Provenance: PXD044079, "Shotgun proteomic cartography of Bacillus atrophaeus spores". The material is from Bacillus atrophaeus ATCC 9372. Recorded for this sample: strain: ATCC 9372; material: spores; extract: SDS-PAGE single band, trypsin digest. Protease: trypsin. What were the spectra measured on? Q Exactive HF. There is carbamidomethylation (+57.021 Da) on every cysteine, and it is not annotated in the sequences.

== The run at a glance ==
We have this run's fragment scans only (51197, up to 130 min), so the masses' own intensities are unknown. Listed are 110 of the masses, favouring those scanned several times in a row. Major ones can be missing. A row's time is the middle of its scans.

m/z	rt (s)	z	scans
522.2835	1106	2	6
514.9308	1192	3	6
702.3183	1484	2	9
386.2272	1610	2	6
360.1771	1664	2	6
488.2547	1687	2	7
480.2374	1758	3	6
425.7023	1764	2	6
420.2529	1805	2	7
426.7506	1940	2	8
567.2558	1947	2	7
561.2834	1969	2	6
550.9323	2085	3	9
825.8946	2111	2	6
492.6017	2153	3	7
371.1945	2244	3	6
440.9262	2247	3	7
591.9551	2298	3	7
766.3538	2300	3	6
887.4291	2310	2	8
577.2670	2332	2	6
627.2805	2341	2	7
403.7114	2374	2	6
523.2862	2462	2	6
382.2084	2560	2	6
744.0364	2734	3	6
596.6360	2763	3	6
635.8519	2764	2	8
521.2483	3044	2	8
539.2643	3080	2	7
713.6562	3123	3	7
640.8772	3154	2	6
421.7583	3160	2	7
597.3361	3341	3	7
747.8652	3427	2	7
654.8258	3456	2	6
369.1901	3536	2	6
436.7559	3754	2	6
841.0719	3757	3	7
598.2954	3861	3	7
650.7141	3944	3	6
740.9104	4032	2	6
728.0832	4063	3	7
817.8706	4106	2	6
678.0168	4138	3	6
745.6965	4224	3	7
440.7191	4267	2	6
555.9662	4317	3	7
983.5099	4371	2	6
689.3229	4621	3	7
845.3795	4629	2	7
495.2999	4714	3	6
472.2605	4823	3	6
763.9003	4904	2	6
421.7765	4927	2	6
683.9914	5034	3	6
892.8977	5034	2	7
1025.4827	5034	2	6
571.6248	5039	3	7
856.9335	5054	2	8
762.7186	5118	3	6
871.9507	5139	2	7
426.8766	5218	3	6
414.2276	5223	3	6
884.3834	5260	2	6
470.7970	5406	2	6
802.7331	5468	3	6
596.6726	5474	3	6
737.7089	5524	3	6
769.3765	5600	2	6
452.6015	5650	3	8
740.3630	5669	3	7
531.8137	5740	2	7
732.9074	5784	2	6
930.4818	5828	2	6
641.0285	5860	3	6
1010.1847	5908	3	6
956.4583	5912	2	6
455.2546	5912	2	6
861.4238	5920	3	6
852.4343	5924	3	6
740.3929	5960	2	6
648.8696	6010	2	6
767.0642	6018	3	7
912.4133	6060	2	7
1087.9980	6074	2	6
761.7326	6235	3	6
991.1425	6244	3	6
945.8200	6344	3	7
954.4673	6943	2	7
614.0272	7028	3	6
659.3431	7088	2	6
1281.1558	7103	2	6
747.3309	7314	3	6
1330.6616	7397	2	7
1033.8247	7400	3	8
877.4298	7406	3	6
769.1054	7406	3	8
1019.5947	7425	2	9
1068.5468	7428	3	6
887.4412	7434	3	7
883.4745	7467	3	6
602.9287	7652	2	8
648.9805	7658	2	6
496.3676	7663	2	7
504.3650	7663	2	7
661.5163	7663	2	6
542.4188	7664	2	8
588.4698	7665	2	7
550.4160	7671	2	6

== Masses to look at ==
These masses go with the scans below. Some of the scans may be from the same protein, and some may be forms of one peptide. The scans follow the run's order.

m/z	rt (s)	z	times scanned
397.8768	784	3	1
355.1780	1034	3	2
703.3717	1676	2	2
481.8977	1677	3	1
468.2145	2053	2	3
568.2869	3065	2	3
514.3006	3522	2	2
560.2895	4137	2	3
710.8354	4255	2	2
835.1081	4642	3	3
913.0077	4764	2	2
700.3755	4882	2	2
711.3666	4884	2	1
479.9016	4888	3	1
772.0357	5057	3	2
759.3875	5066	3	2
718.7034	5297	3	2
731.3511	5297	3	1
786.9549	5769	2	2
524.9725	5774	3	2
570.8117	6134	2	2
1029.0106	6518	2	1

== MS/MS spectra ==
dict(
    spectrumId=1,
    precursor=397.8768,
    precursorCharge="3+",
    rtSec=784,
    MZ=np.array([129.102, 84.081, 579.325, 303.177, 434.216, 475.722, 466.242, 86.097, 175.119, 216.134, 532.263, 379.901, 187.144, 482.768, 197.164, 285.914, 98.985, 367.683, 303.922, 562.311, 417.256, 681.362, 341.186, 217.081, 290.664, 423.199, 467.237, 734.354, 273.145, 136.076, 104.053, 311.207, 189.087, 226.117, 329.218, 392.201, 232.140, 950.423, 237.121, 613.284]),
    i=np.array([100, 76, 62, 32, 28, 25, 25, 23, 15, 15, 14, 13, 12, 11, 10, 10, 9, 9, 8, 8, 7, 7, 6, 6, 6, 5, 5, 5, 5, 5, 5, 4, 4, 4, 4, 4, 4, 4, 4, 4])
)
Sequence: KISEGDKMAGR
Conf.: confident, 99%
Lower-ranked matches: none found
Source protein: DNA-directed RNA polymerase subunit beta (rpoB, A0ABM5M3Q1)
Peak annotations:
- 84.081: Imm-K-NH3
- 86.097: Imm-L/I
- 104.053: Imm-M
- 175.119: y1
- 232.140: y2
- 273.145: y5-NH3^2
- 303.177: y3
- 311.207: b3-H2O
- 329.218: b3
- 367.683: y7^2
- 392.201: precursor-NH3^3
- 423.199: y8-H2O^2
- 434.216: y4
- 475.722: y9^2
- 532.263: y10^2
- 562.311: y5
- 613.284: b6-NH3
- 734.354: y7
- 950.423: y9

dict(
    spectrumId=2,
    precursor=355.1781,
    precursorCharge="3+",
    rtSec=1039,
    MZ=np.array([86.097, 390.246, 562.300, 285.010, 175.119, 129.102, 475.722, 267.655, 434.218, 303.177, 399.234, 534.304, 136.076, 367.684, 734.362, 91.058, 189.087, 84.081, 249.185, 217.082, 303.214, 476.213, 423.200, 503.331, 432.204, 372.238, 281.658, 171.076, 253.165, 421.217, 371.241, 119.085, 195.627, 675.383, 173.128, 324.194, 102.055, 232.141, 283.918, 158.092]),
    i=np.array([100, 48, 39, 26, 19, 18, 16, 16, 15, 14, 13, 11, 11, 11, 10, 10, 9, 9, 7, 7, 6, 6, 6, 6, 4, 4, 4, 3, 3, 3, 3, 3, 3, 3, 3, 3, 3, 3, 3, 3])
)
Against scan 1, the neutral mass is about 128.10 Da lighter. The peaks in common include scan 1's y1, y2, y3, y4, y7, y7^2 and y9^2.
Sequence: ISEGDKMAGR
Conf.: confident, 99%
Lower-ranked matches: none found
Source protein: DNA-directed RNA polymerase subunit beta (rpoB, A0ABM5M3Q1)
Peak annotations:
- 84.081: Imm-K-NH3
- 86.097: Imm-L/I
- 102.055: Imm-E
- 158.092: y1-NH3
- 173.128: a2
- 175.119: y1
- 189.087: internal SE-CO
- 217.082: internal SE
- 232.141: y2
- 281.658: y5^2
- 303.177: y3
- 367.684: y7^2
- 423.200: y8-H2O^2
- 432.204: y8^2
- 434.218: y4
- 475.722: y9^2
- 734.362: y7
Further peaks fit a co-eluting peptide: IREYISKR, charge 3, m/z 355.55; its peaks: y2 303.214, y3 390.246, b3 399.234, y4 503.331, b4 562.300, b5 675.383

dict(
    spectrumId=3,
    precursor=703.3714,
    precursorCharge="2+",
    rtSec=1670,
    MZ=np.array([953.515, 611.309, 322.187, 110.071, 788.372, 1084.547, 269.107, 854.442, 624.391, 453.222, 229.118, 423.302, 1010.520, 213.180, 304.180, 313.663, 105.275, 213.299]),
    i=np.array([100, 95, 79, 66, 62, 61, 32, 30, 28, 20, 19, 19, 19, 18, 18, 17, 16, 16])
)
Sequence: LAHMVDDKLHAR
Conf.: probable, 90%
Lower-ranked matches: none found
Source protein: DNA-directed RNA polymerase subunit beta (rpoB, A0ABM5M3Q1)
Peak annotations:
- 110.071: Imm-H
- 269.107: internal HM
- 304.180: b3-H2O
- 322.187: b3
- 453.222: b4
- 611.309: y10^2
- 624.391: y5
- 854.442: y7
- 953.515: y8
- 1084.547: y9

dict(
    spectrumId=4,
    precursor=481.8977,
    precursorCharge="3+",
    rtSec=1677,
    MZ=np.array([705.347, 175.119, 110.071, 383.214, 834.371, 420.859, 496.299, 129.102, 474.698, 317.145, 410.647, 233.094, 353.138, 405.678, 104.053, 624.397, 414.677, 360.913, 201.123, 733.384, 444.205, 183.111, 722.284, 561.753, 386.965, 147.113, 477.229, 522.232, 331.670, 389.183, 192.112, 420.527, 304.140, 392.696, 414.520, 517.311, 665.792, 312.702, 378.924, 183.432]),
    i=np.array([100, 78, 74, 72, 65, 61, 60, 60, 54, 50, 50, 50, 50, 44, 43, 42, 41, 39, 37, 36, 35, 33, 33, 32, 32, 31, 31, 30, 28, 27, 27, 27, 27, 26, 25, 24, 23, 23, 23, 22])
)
Sequence: LAHMVDDKLHAR, carrying a calcium ion in place of two protons (+37.947 Da) at an undetermined site
Conf.: probable, 90%
Lower-ranked matches: none found
Source protein: DNA-directed RNA polymerase subunit beta (rpoB, A0ABM5M3Q1)
Peak annotations:
- 104.053: Imm-M
- 110.071: Imm-H
- 175.119: y1
- 192.112: y3^2
- 312.702: y5^2
- 383.214: y3
- 389.183: y6^2
- 410.647: b7^2
- 420.527: y10^3
- 444.205: y11^3
- 474.698: b8^2
- 496.299: y4
- 522.232: b9-H2O^2
- 561.753: y9^2
- 624.397: y5
- 665.792: y11^2

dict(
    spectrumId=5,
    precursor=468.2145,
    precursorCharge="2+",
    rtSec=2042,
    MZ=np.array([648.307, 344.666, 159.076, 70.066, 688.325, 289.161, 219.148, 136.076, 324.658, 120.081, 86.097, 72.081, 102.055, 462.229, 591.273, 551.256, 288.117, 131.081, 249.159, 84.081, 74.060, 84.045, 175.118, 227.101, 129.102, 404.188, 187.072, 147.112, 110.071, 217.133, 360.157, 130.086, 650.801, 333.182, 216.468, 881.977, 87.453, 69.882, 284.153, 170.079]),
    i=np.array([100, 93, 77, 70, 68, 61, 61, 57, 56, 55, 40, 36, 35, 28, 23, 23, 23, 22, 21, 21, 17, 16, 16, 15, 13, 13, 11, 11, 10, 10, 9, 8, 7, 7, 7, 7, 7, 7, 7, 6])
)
Sequence: TGEPFDNR
Conf.: confident, 99%
Lower-ranked matches: none found
Source protein: DNA-directed RNA polymerase subunit beta (rpoB, A0ABM5M3Q1)
Peak annotations:
- 70.066: Imm-P
- 74.060: a1
- 84.045: Imm-E-H2O
- 102.055: Imm-E
- 120.081: Imm-F
- 131.081: a2
- 159.076: b2
- 175.118: y1
- 187.072: internal GE
- 227.101: internal EP
- 288.117: b3
- 289.161: y2
- 324.658: y5^2
- 360.157: internal PFD
- 404.188: y3
- 551.256: y4
- 648.307: y5

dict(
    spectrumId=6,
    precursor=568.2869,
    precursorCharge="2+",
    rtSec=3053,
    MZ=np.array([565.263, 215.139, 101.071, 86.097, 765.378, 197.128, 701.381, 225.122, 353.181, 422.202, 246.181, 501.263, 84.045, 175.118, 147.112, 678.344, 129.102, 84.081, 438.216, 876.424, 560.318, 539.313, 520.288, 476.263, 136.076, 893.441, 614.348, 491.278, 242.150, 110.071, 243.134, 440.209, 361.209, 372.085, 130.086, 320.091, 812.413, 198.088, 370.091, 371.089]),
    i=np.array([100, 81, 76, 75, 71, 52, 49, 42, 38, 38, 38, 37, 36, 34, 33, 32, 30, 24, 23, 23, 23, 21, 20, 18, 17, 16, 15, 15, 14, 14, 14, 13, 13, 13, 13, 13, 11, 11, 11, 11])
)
Sequence: ELQSLGM(+15.99)DVK
Conf.: confident, 99%
Lower-ranked matches: none found
Source protein: DNA-directed RNA polymerase subunit beta (rpoB, A0ABM5M3Q1)
Peak annotations:
- 84.045: Imm-E-H2O
- 84.081: Imm-K-NH3
- 86.097: Imm-L/I
- 101.071: Imm-Q
- 129.102: y1-H2O
- 130.086: y1-NH3
- 147.112: y1
- 215.139: a2
- 225.122: b2-H2O
- 242.150: internal LQ
- 243.134: b2
- 246.181: y2
- 320.091: internal GM(+15.99)D
- 353.181: b3-H2O
- 361.209: y3
- 438.216: y8-H2O^2
- 440.209: b4-H2O
- 501.263: y5-CH4SO
- 565.263: y5
- 614.348: y6-CH4SO
- 678.344: y6
- 701.381: y7-CH4SO
- 765.378: y7
- 893.441: y8

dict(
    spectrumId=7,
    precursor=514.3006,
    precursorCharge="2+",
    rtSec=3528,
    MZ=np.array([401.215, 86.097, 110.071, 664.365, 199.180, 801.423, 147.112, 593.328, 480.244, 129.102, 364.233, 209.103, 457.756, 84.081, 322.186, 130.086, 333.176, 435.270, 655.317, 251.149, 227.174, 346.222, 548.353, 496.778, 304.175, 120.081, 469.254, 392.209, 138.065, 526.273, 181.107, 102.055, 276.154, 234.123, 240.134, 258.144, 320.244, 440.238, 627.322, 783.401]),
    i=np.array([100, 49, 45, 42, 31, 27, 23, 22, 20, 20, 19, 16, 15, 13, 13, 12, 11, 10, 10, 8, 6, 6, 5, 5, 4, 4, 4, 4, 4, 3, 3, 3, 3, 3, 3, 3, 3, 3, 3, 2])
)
Sequence: LLHAIFGEK
Conf.: confident, 99%
Lower-ranked matches: none found
Source protein: DNA-directed RNA polymerase subunit beta (rpoB, A0ABM5M3Q1)
Peak annotations:
- 84.081: Imm-K-NH3
- 86.097: Imm-L/I
- 102.055: Imm-E
- 110.071: Imm-H
- 120.081: Imm-F
- 129.102: y1-H2O
- 130.086: y1-NH3
- 147.112: y1
- 181.107: internal HA-CO
- 199.180: a2
- 209.103: internal HA
- 227.174: b2
- 251.149: internal LH
- 258.144: y2-H2O
- 276.154: y2
- 322.186: internal LHA
- 333.176: y3
- 346.222: b3-H2O
- 364.233: b3
- 392.209: y7-H2O^2
- 401.215: y7^2
- 435.270: b4
- 457.756: y8^2
- 469.254: internal HAIF
- 480.244: y4
- 548.353: b5
- 593.328: y5
- 664.365: y6
- 801.423: y7

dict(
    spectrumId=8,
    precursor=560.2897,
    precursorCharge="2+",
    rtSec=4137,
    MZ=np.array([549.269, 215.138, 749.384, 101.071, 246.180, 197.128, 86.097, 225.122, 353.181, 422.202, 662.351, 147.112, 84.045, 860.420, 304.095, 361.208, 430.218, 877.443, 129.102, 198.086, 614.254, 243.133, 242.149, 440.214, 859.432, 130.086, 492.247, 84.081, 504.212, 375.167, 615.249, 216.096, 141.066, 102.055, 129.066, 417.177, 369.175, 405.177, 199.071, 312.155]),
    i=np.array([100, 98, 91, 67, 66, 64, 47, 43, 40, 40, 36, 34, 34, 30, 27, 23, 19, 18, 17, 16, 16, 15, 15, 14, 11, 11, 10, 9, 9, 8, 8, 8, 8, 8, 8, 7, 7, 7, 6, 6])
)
Compared with scan 6, the neutral mass is about 15.99 Da lighter. Shared peaks include scan 6's b2, y1, y2 and y3. Moved by the same mass: scan 6's y5 to 549.269, y6 to 662.351, y7 to 749.384, y8 to 877.443.
Sequence: ELQSLGMDVK
Conf.: confident, 99%
Lower-ranked matches: none found
Source protein: DNA-directed RNA polymerase subunit beta (rpoB, A0ABM5M3Q1)
Peak annotations:
- 84.045: Imm-E-H2O
- 84.081: Imm-K-NH3
- 86.097: Imm-L/I
- 101.071: Imm-Q
- 102.055: a1
- 129.102: y1-H2O
- 130.086: y1-NH3
- 147.112: y1
- 198.086: internal QS-H2O
- 215.138: a2
- 216.096: internal QS
- 225.122: b2-H2O
- 242.149: internal LQ
- 243.133: b2
- 246.180: y2
- 304.095: internal GMD
- 353.181: b3-H2O
- 361.208: y3
- 417.177: internal LGMD
- 430.218: y8-H2O^2
- 440.214: b4-H2O
- 492.247: y4
- 549.269: y5
- 662.351: y6
- 749.384: y7
- 859.432: y8-H2O
- 860.420: y8-NH3
- 877.443: y8

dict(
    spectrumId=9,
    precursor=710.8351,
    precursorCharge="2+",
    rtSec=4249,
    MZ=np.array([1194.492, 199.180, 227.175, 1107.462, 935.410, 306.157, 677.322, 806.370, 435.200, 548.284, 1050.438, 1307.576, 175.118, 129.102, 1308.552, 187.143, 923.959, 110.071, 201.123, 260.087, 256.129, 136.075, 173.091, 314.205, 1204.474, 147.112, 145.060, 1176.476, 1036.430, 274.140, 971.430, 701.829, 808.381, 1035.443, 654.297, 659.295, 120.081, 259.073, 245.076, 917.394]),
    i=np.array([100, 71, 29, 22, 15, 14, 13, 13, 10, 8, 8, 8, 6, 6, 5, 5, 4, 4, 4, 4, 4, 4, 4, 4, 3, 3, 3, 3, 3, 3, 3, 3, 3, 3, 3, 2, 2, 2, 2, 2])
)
Sequence: ILSGDEEEIEMR
Conf.: confident, 99%
Lower-ranked matches: none found
Source protein: DNA-directed RNA polymerase subunit beta (rpoB, A0ABM5M3Q1)
Peak annotations:
- 145.060: internal SG
- 175.118: y1
- 199.180: a2
- 201.123: internal LS
- 227.175: b2
- 245.076: internal DE
- 260.087: internal SGD
- 306.157: y2
- 314.205: b3
- 435.200: y3
- 548.284: y4
- 654.297: y11^2
- 677.322: y5
- 701.829: precursor-H2O^2
- 806.370: y6
- 917.394: y7-H2O
- 935.410: y7
- 1050.438: y8
- 1107.462: y9
- 1176.476: y10-H2O
- 1194.492: y10
- 1307.576: y11

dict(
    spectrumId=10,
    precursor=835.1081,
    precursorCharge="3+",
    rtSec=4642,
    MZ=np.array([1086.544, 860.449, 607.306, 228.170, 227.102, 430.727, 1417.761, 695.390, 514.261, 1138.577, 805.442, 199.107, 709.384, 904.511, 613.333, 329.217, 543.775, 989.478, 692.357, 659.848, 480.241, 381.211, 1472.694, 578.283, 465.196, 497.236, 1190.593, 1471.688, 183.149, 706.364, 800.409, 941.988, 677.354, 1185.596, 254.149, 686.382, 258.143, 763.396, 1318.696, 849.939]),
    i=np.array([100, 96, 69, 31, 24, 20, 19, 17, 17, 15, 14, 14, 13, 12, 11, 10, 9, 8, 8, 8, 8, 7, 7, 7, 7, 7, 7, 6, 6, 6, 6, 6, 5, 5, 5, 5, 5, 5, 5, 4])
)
Sequence: VKTYEAIVKGDNVPEPGVPESFK
Conf.: confident, 99%
Lower-ranked matches: none found
Source protein: DNA-directed RNA polymerase subunit beta (rpoB, A0ABM5M3Q1)
Peak annotations:
- 199.107: internal PE-CO
- 227.102: internal PE
- 228.170: b2
- 254.149: internal PGV
- 329.217: b3
- 381.211: y3
- 430.727: y8^2
- 465.196: internal TYEA
- 480.241: internal PEPGV
- 543.775: y10^2
- 607.306: y5
- 659.848: b12^2
- 692.357: b6
- 709.384: b13^2
- 763.396: y7
- 800.409: y15^2
- 805.442: b7
- 849.939: y16^2
- 860.449: y8
- 904.511: b8
- 941.988: y18^2
- 989.478: y9
- 1086.544: y10
- 1138.577: y21^2
- 1318.696: b12
- 1417.761: b13
- 1471.688: y14
- 1472.694: y14 isotope

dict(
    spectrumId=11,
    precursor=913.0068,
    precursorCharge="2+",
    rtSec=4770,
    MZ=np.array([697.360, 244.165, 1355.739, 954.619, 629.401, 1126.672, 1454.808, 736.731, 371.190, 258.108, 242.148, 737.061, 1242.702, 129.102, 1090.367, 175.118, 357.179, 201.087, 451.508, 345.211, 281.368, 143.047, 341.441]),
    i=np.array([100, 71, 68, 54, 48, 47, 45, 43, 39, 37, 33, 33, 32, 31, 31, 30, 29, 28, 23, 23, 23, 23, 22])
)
Sequence: IGAEVNDGDLLVGKVTPK
Conf.: probable, 90%
Lower-ranked matches: none found
Source protein: DNA-directed RNA polymerase subunit beta (rpoB, A0ABM5M3Q1)
Peak annotations:
- 129.102: y1-H2O
- 201.087: internal AE
- 242.148: b3
- 244.165: y2
- 258.108: internal GAE
- 345.211: y3
- 371.190: b4
- 954.619: y9
- 1126.672: y11
- 1355.739: y13
- 1454.808: y14

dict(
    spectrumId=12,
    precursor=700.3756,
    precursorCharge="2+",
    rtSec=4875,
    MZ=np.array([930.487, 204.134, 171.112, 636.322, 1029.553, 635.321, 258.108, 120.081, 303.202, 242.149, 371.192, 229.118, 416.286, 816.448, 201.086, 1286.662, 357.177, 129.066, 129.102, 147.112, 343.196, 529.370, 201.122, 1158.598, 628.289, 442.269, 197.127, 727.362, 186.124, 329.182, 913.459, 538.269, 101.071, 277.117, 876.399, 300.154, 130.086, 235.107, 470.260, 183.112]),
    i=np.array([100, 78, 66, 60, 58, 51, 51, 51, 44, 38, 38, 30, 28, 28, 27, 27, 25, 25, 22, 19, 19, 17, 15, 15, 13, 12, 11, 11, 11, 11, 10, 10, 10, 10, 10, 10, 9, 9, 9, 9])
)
Against scan 11, this peptide measures about 425.26 Da lighter. Shared peaks include scan 11's b3 and b4. Shifted by that mass: scan 11's y13 to 930.487 (y9 here), y14 to 1029.553 (y10 here).
Sequence: IGAEVNDGDLLVGK
Conf.: confident, 99%
Lower-ranked matches: none found
Source protein: DNA-directed RNA polymerase subunit beta (rpoB, A0ABM5M3Q1)
Peak annotations:
- 101.071: internal GA-CO
- 129.066: internal GA
- 129.102: y1-H2O
- 130.086: y1-NH3
- 147.112: y1
- 171.112: b2
- 186.124: y2-H2O
- 201.086: internal AE
- 201.122: internal EV-CO
- 204.134: y2
- 229.118: internal EV
- 242.149: b3
- 258.108: internal GAE
- 300.154: internal AEV
- 303.202: y3
- 343.196: a4
- 357.177: internal GAEV
- 371.192: b4
- 416.286: y4
- 470.260: b5
- 529.370: y5
- 635.321: y13-NH3^2
- 816.448: y8
- 913.459: y9-NH3
- 930.487: y9
- 1029.553: y10
- 1158.598: y11
- 1286.662: y13

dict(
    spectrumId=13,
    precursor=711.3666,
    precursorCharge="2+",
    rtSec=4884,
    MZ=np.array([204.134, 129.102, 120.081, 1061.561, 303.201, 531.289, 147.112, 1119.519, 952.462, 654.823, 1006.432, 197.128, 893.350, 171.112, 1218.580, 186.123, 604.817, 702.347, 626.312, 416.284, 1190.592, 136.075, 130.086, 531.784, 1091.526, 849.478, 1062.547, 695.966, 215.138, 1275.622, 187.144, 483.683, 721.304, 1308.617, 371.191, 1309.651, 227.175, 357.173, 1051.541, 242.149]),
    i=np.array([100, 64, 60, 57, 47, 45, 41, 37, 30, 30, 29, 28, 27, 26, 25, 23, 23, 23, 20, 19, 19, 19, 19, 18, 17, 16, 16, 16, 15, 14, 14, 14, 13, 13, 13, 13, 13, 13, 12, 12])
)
Against scan 12, the neutral mass is about 21.98 Da heavier. Shared peaks include that scan's b2, b3, b4, y1, y2, y3 and y4. Moved by the same mass: that scan's y9 to 952.462, y10 to 1051.541, y13 to 1308.617.
Sequence: IGAEVNDGDLLVGK plus a sodium ion in place of a proton (+21.982 Da), site not determined
Conf.: probable, 90%
Lower-ranked matches: none found
Source protein: DNA-directed RNA polymerase subunit beta (rpoB, A0ABM5M3Q1)
Peak annotations:
- 129.102: y1-H2O
- 130.086: y1-NH3
- 147.112: y1
- 171.112: b2
- 186.123: y2-H2O
- 204.134: y2
- 227.175: internal LL
- 242.149: b3
- 303.201: y3
- 357.173: internal GAEV
- 371.191: b4
- 416.284: y4
- 626.312: y12^2
- 654.823: y13^2
- 702.347: precursor-H2O^2
- 721.304: b7
- 893.350: b9
- 952.462: y9
- 1006.432: b10
- 1051.541: y10
- 1091.526: a11
- 1119.519: b11
- 1190.592: a12
- 1218.580: b12
- 1275.622: b13
- 1308.617: y13

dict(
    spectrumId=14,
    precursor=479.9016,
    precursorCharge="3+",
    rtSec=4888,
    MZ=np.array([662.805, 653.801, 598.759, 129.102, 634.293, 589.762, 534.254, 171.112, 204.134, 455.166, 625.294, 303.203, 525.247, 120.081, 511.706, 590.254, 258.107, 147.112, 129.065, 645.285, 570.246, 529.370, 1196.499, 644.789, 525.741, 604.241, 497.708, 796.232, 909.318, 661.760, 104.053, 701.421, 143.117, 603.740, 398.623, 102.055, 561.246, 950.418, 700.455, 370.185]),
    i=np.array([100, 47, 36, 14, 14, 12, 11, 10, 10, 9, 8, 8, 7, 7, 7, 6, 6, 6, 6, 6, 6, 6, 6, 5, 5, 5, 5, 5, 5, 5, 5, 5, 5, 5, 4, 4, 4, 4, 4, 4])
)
Compared with scan 12, the neutral mass is about 37.95 Da heavier. Recurring here: that scan's b2, y1, y2, y3 and y5.
Sequence: IGAEVNDGDLLVGK plus a calcium ion in place of two protons (+37.947 Da), site not determined
Conf.: probable, 90%
Lower-ranked matches: none found
Source protein: DNA-directed RNA polymerase subunit beta (rpoB, A0ABM5M3Q1)
Peak annotations:
- 102.055: Imm-E
- 129.065: internal GA
- 129.102: y1-H2O
- 143.117: a2
- 147.112: y1
- 171.112: b2
- 204.134: y2
- 258.107: internal GAE
- 303.203: y3
- 370.185: y7^2
- 525.247: y10-H2O^2
- 525.741: y10-NH3^2
- 529.370: y5
- 534.254: y10^2
- 625.294: y12-H2O^2
- 634.293: y12^2
- 653.801: y13-H2O^2
- 662.805: y13^2
- 909.318: b9
- 950.418: y9-H2O

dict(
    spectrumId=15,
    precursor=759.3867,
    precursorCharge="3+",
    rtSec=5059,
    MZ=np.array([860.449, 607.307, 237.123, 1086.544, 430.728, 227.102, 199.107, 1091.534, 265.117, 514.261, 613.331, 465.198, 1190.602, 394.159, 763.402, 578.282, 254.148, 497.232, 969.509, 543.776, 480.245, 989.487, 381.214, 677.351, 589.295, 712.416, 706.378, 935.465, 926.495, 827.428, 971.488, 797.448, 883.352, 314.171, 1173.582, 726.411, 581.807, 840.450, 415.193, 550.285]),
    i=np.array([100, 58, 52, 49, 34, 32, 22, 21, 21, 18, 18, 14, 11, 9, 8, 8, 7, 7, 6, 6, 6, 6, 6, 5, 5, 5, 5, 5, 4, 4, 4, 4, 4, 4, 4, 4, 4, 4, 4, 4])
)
Against scan 10, the neutral mass is about 227.16 Da lighter. The peaks in common include that scan's y3, y5, y7, y8, y8^2, y9, y10 and y10^2. Moved by the same mass: scan 10's b6 to 465.198 (b4 here), b7 to 578.282 (b5 here), b8 to 677.351 (b6 here), b12 to 1091.534 (b10 here), b13 to 1190.602 (b11 here).
Sequence: TYEAIVKGDNVPEPGVPESFK
Conf.: confident, 99%
Lower-ranked matches: none found
Source protein: DNA-directed RNA polymerase subunit beta (rpoB, A0ABM5M3Q1)
Peak annotations:
- 199.107: internal PE-CO
- 227.102: internal PE
- 237.123: a2
- 254.148: internal PGV
- 265.117: b2
- 314.171: internal EAI
- 381.214: y3
- 394.159: b3
- 415.193: internal KGDN
- 430.728: y8^2
- 465.198: b4
- 480.245: b9-H2O^2
- 543.776: y10^2
- 550.285: a5
- 578.282: b5
- 589.295: y5-H2O
- 607.307: y5
- 677.351: b6
- 706.378: y6
- 763.402: y7
- 860.449: y8
- 971.488: y9-H2O
- 989.487: y9
- 1086.544: y10
- 1091.534: b10
- 1173.582: b11-NH3
- 1190.602: b11

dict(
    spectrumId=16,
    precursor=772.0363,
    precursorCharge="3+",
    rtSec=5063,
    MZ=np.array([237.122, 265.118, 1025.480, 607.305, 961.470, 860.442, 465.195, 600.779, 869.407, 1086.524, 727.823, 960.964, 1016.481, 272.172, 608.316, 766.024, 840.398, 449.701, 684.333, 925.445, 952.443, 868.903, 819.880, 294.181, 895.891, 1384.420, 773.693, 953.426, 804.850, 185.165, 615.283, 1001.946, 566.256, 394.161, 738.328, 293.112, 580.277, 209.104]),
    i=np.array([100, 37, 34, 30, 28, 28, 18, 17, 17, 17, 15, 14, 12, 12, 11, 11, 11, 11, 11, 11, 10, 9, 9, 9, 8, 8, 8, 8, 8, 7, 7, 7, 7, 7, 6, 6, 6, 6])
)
Sequence: TYEAIVKGDNVPEPGVPESFK with a calcium ion in place of two protons (+37.947 Da); the site is not settled
Conf.: possible, 40%
Lower-ranked matches: none found
Source protein: DNA-directed RNA polymerase subunit beta (rpoB, A0ABM5M3Q1), if the peptide is right
Peak annotations:
- 237.122: a2
- 265.118: b2
- 293.112: internal YE
- 294.181: y2
- 394.161: b3
- 465.195: b4
- 607.305: y5
- 727.823: b13^2
- 766.024: precursor-H2O^3
- 804.850: b15^2
- 860.442: y8
- 868.903: y16^2
- 869.407: y16^2 isotope
- 925.445: y17^2
- 952.443: y18-NH3^2
- 960.964: y18^2
- 961.470: y18^2 isotope
- 1001.946: b19-H2O^2
- 1016.481: y19-H2O^2
- 1025.480: y19^2
- 1086.524: y10

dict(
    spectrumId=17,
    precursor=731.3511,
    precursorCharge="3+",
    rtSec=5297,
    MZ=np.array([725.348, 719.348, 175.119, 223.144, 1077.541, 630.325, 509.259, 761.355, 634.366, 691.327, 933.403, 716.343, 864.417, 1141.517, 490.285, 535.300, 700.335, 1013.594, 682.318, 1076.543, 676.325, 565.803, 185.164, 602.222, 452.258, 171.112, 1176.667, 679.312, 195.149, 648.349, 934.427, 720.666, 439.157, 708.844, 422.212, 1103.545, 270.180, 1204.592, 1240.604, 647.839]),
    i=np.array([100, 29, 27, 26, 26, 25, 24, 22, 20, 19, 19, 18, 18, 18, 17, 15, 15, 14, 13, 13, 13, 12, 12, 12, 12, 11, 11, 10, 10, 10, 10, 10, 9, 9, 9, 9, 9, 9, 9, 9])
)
Sequence: VFNREDGDELPPGVNQLVR + a calcium ion in place of two protons (+37.947 Da) (site open)
Conf.: unlikely, 30%
Lower-ranked matches: none found
Source protein: DNA-directed RNA polymerase subunit beta (rpoB, A0ABM5M3Q1), if the peptide is right
Peak annotations:
- 175.119: y1
- 490.285: y9^2
- 630.325: y11^2
- 679.312: y12-NH3^2
- 716.343: y13^2
- 725.348: precursor-H2O^3
- 761.355: b6
- 933.403: b8

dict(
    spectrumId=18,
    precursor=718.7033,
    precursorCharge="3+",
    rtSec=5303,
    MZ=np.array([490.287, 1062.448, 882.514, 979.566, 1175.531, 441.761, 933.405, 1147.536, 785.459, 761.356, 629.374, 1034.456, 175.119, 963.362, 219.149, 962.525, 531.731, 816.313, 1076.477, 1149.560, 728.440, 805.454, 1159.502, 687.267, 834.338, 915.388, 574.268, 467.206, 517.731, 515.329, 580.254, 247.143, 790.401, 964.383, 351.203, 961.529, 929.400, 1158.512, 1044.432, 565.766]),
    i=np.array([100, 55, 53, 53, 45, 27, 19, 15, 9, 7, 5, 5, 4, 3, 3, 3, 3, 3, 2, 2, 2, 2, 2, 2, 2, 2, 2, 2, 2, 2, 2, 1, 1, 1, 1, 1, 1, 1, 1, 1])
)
Sequence: VFNREDGDELPPGVNQLVR
Conf.: confident, 99%
Lower-ranked matches: none found
Source protein: DNA-directed RNA polymerase subunit beta (rpoB, A0ABM5M3Q1)
Peak annotations:
- 175.119: y1
- 219.149: a2
- 247.143: b2
- 351.203: internal PPGV
- 441.761: y8^2
- 467.206: b8^2
- 490.287: y9^2
- 515.329: y4
- 531.731: b9^2
- 629.374: y5
- 728.440: y6
- 761.356: b6
- 785.459: y7
- 882.514: y8
- 915.388: b8-H2O
- 933.405: b8
- 979.566: y9
- 1034.456: a9
- 1044.432: b9-H2O
- 1062.448: b9
- 1147.536: a10
- 1158.512: b10-NH3
- 1175.531: b10

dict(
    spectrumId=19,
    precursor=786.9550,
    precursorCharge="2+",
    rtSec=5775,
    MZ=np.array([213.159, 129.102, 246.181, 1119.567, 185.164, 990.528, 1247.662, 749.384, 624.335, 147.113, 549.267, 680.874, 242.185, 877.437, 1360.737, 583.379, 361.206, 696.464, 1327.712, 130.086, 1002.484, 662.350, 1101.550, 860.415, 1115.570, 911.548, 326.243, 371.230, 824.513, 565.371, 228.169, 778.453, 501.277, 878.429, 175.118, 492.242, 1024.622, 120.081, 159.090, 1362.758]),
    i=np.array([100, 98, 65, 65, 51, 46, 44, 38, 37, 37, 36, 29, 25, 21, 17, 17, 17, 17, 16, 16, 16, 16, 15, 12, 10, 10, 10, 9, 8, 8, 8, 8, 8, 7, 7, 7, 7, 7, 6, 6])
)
Against scan 8, this peptide measures about 453.33 Da heavier. Recurring here: scan 8's y1, y2, y3, y4, y5, y6, y7 and y8. Moved by the same mass: scan 8's b2 to 696.464 (b6 here).
Sequence: VLIKELQSLGMDVK
Conf.: confident, 99%
Lower-ranked matches: none found
Source protein: DNA-directed RNA polymerase subunit beta (rpoB, A0ABM5M3Q1)
Peak annotations:
- 129.102: y1-H2O
- 130.086: y1-NH3
- 147.113: y1
- 185.164: a2
- 213.159: b2
- 228.169: y2-H2O
- 242.185: internal IK
- 246.181: y2
- 326.243: b3
- 361.206: y3
- 371.230: internal IKE
- 492.242: y4
- 549.267: y5
- 565.371: b5-H2O
- 583.379: b5
- 624.335: y11^2
- 662.350: y6
- 680.874: y12^2
- 696.464: b6
- 749.384: y7
- 824.513: b7
- 860.415: y8-NH3
- 877.437: y8
- 911.548: b8
- 990.528: y9
- 1024.622: b9
- 1101.550: y10-H2O
- 1119.567: y10
- 1247.662: y11
- 1327.712: b12
- 1360.737: y12

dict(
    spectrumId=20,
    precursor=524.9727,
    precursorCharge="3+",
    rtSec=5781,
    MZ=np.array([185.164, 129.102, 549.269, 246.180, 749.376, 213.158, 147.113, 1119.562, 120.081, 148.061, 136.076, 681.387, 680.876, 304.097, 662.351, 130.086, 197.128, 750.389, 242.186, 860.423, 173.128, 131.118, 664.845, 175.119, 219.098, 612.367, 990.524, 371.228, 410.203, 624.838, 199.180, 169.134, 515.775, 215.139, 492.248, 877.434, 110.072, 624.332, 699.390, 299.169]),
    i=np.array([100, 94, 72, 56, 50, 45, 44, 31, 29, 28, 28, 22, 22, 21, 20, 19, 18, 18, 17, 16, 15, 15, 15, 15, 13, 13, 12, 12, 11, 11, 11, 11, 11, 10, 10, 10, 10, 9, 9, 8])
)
Same neutral mass as scan 19, at another charge and at about the same time. Shared peaks include that scan's y5, y6, y7, y8, y9, y10, y11^2 and y12^2.
Sequence: VLIKELQSLGMDVK
Conf.: confident, 99%
Lower-ranked matches: none found
Source protein: DNA-directed RNA polymerase subunit beta (rpoB, A0ABM5M3Q1)
Peak annotations:
- 129.102: y1-H2O
- 130.086: y1-NH3
- 147.113: y1
- 185.164: a2
- 213.158: b2
- 242.186: internal IK
- 246.180: y2
- 304.097: internal GMD
- 371.228: internal IKE
- 492.248: y4
- 549.269: y5
- 624.332: y11^2
- 624.838: y11^2 isotope
- 662.351: y6
- 680.876: y12^2
- 749.376: y7
- 860.423: y8-NH3
- 877.434: y8
- 990.524: y9
- 1119.562: y10

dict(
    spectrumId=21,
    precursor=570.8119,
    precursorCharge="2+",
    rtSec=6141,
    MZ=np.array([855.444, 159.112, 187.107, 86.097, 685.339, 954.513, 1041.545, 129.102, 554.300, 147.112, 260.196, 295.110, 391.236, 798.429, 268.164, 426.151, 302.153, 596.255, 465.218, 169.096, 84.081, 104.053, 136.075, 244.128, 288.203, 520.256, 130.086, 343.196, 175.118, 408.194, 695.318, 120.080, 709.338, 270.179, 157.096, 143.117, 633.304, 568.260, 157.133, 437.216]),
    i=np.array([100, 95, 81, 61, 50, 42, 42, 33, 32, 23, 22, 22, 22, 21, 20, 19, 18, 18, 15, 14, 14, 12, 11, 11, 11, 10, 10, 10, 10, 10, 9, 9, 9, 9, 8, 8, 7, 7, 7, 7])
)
Sequence: VSVGIMYMIK
Conf.: confident, 99%
Lower-ranked matches: none found
Source protein: DNA-directed RNA polymerase subunit beta (rpoB, A0ABM5M3Q1)
Peak annotations:
- 84.081: Imm-K-NH3
- 86.097: Imm-L/I
- 104.053: Imm-M
- 129.102: y1-H2O
- 130.086: y1-NH3
- 136.075: Imm-Y
- 147.112: y1
- 157.096: internal VG
- 159.112: a2
- 169.096: b2-H2O
- 187.107: b2
- 244.128: internal SVG
- 260.196: y2
- 268.164: b3-H2O
- 270.179: internal VGI
- 295.110: internal MY
- 302.153: internal GIM
- 343.196: b4
- 391.236: y3
- 408.194: internal IMY
- 426.151: internal MYM
- 465.218: internal GIMY
- 554.300: y4
- 685.339: y5
- 798.429: y6
- 855.444: y7
- 954.513: y8
- 1041.545: y9

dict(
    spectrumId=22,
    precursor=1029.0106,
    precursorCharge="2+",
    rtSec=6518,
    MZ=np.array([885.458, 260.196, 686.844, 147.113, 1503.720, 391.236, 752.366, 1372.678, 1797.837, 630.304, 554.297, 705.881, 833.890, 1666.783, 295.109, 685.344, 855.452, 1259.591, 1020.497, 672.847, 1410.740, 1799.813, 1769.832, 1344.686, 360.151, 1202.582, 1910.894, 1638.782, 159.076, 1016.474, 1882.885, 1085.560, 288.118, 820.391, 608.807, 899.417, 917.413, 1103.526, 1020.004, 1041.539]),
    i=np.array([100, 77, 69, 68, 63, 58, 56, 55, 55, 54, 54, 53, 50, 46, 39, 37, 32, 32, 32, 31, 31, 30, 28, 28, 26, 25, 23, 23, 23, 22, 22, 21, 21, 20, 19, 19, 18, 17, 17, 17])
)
Against scan 21, the neutral mass is about 916.40 Da heavier. Recurring here: that scan's y1, y2, y3, y4, y5, y7 and y9. Shifted by that mass: that scan's b4 to 1259.591 (b12 here).
Sequence: TGEPFDNRVSVGIMYMIK
Conf.: confident, 99%
Lower-ranked matches: none found
Source protein: DNA-directed RNA polymerase subunit beta (rpoB, A0ABM5M3Q1)
Peak annotations:
- 147.113: y1
- 159.076: b2
- 260.196: y2
- 288.118: b3
- 295.109: internal MY
- 360.151: internal PFD
- 391.236: y3
- 554.297: y4
- 630.304: b12^2
- 685.344: y5
- 686.844: b13^2
- 705.881: y12^2
- 752.366: b14^2
- 833.890: b15^2
- 855.452: y7
- 885.458: y15^2
- 899.417: b16^2
- 917.413: b8
- 1016.474: b9
- 1020.004: precursor-H2O^2
- 1020.497: precursor-NH3^2
- 1041.539: y9
- 1202.582: b11
- 1259.591: b12
- 1344.686: a13
- 1372.678: b13
- 1410.740: y12
- 1503.720: b14
- 1638.782: a15
- 1666.783: b15
- 1769.832: a16
- 1797.837: b16
- 1910.894: b17

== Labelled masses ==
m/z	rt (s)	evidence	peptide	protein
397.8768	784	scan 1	KISEGDKMAGR	rpoB
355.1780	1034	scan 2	ISEGDKMAGR	rpoB
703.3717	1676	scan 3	LAHMVDDKLHAR	rpoB
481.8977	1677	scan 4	LAHMVDDKLHAR with a calcium ion in place of two protons (+37.947 Da) (unlocalised)	rpoB
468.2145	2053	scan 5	TGEPFDNR	rpoB
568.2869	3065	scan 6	ELQSLGM(+15.99)DVK	rpoB
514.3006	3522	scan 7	LLHAIFGEK	rpoB
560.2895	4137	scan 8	ELQSLGMDVK	rpoB
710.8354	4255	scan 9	ILSGDEEEIEMR	rpoB
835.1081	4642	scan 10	VKTYEAIVKGDNVPEPGVPESFK	rpoB
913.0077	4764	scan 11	IGAEVNDGDLLVGKVTPK	rpoB
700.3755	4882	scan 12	IGAEVNDGDLLVGK	rpoB
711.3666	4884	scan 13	IGAEVNDGDLLVGK and a sodium ion in place of a proton (+21.982 Da), position not fixed by the fragments	rpoB
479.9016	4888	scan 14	IGAEVNDGDLLVGK and a calcium ion in place of two protons (+37.947 Da), position not fixed by the fragments	rpoB
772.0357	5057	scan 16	TYEAIVKGDNVPEPGVPESFK with a calcium ion in place of two protons (+37.947 Da); the site is not settled (only a guess)	rpoB, if the peptide is right
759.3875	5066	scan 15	TYEAIVKGDNVPEPGVPESFK	rpoB
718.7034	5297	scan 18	VFNREDGDELPPGVNQLVR	rpoB
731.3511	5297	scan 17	VFNREDGDELPPGVNQLVR with a calcium ion in place of two protons (+37.947 Da); the site is not settled (only a guess)	rpoB, if the peptide is right
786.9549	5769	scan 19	VLIKELQSLGMDVK	rpoB
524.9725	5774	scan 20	VLIKELQSLGMDVK	rpoB
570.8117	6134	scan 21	VSVGIMYMIK	rpoB
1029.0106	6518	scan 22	TGEPFDNRVSVGIMYMIK	rpoB

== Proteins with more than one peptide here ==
- Scans 1, 2, 3, 4, 5, 6, 7, 8, 9, 10, 11, 12, 13, 14, 15, 18, 19, 20, 21 and 22: 15 peptides of DNA-directed RNA polymerase subunit beta (rpoB, A0ABM5M3Q1). These scans cover residues 832-849, 860-868, 892-910, 918-928, 1022-1051 and 1107-1155 of its 1194 residues. Scans 16 and 17 may belong here too.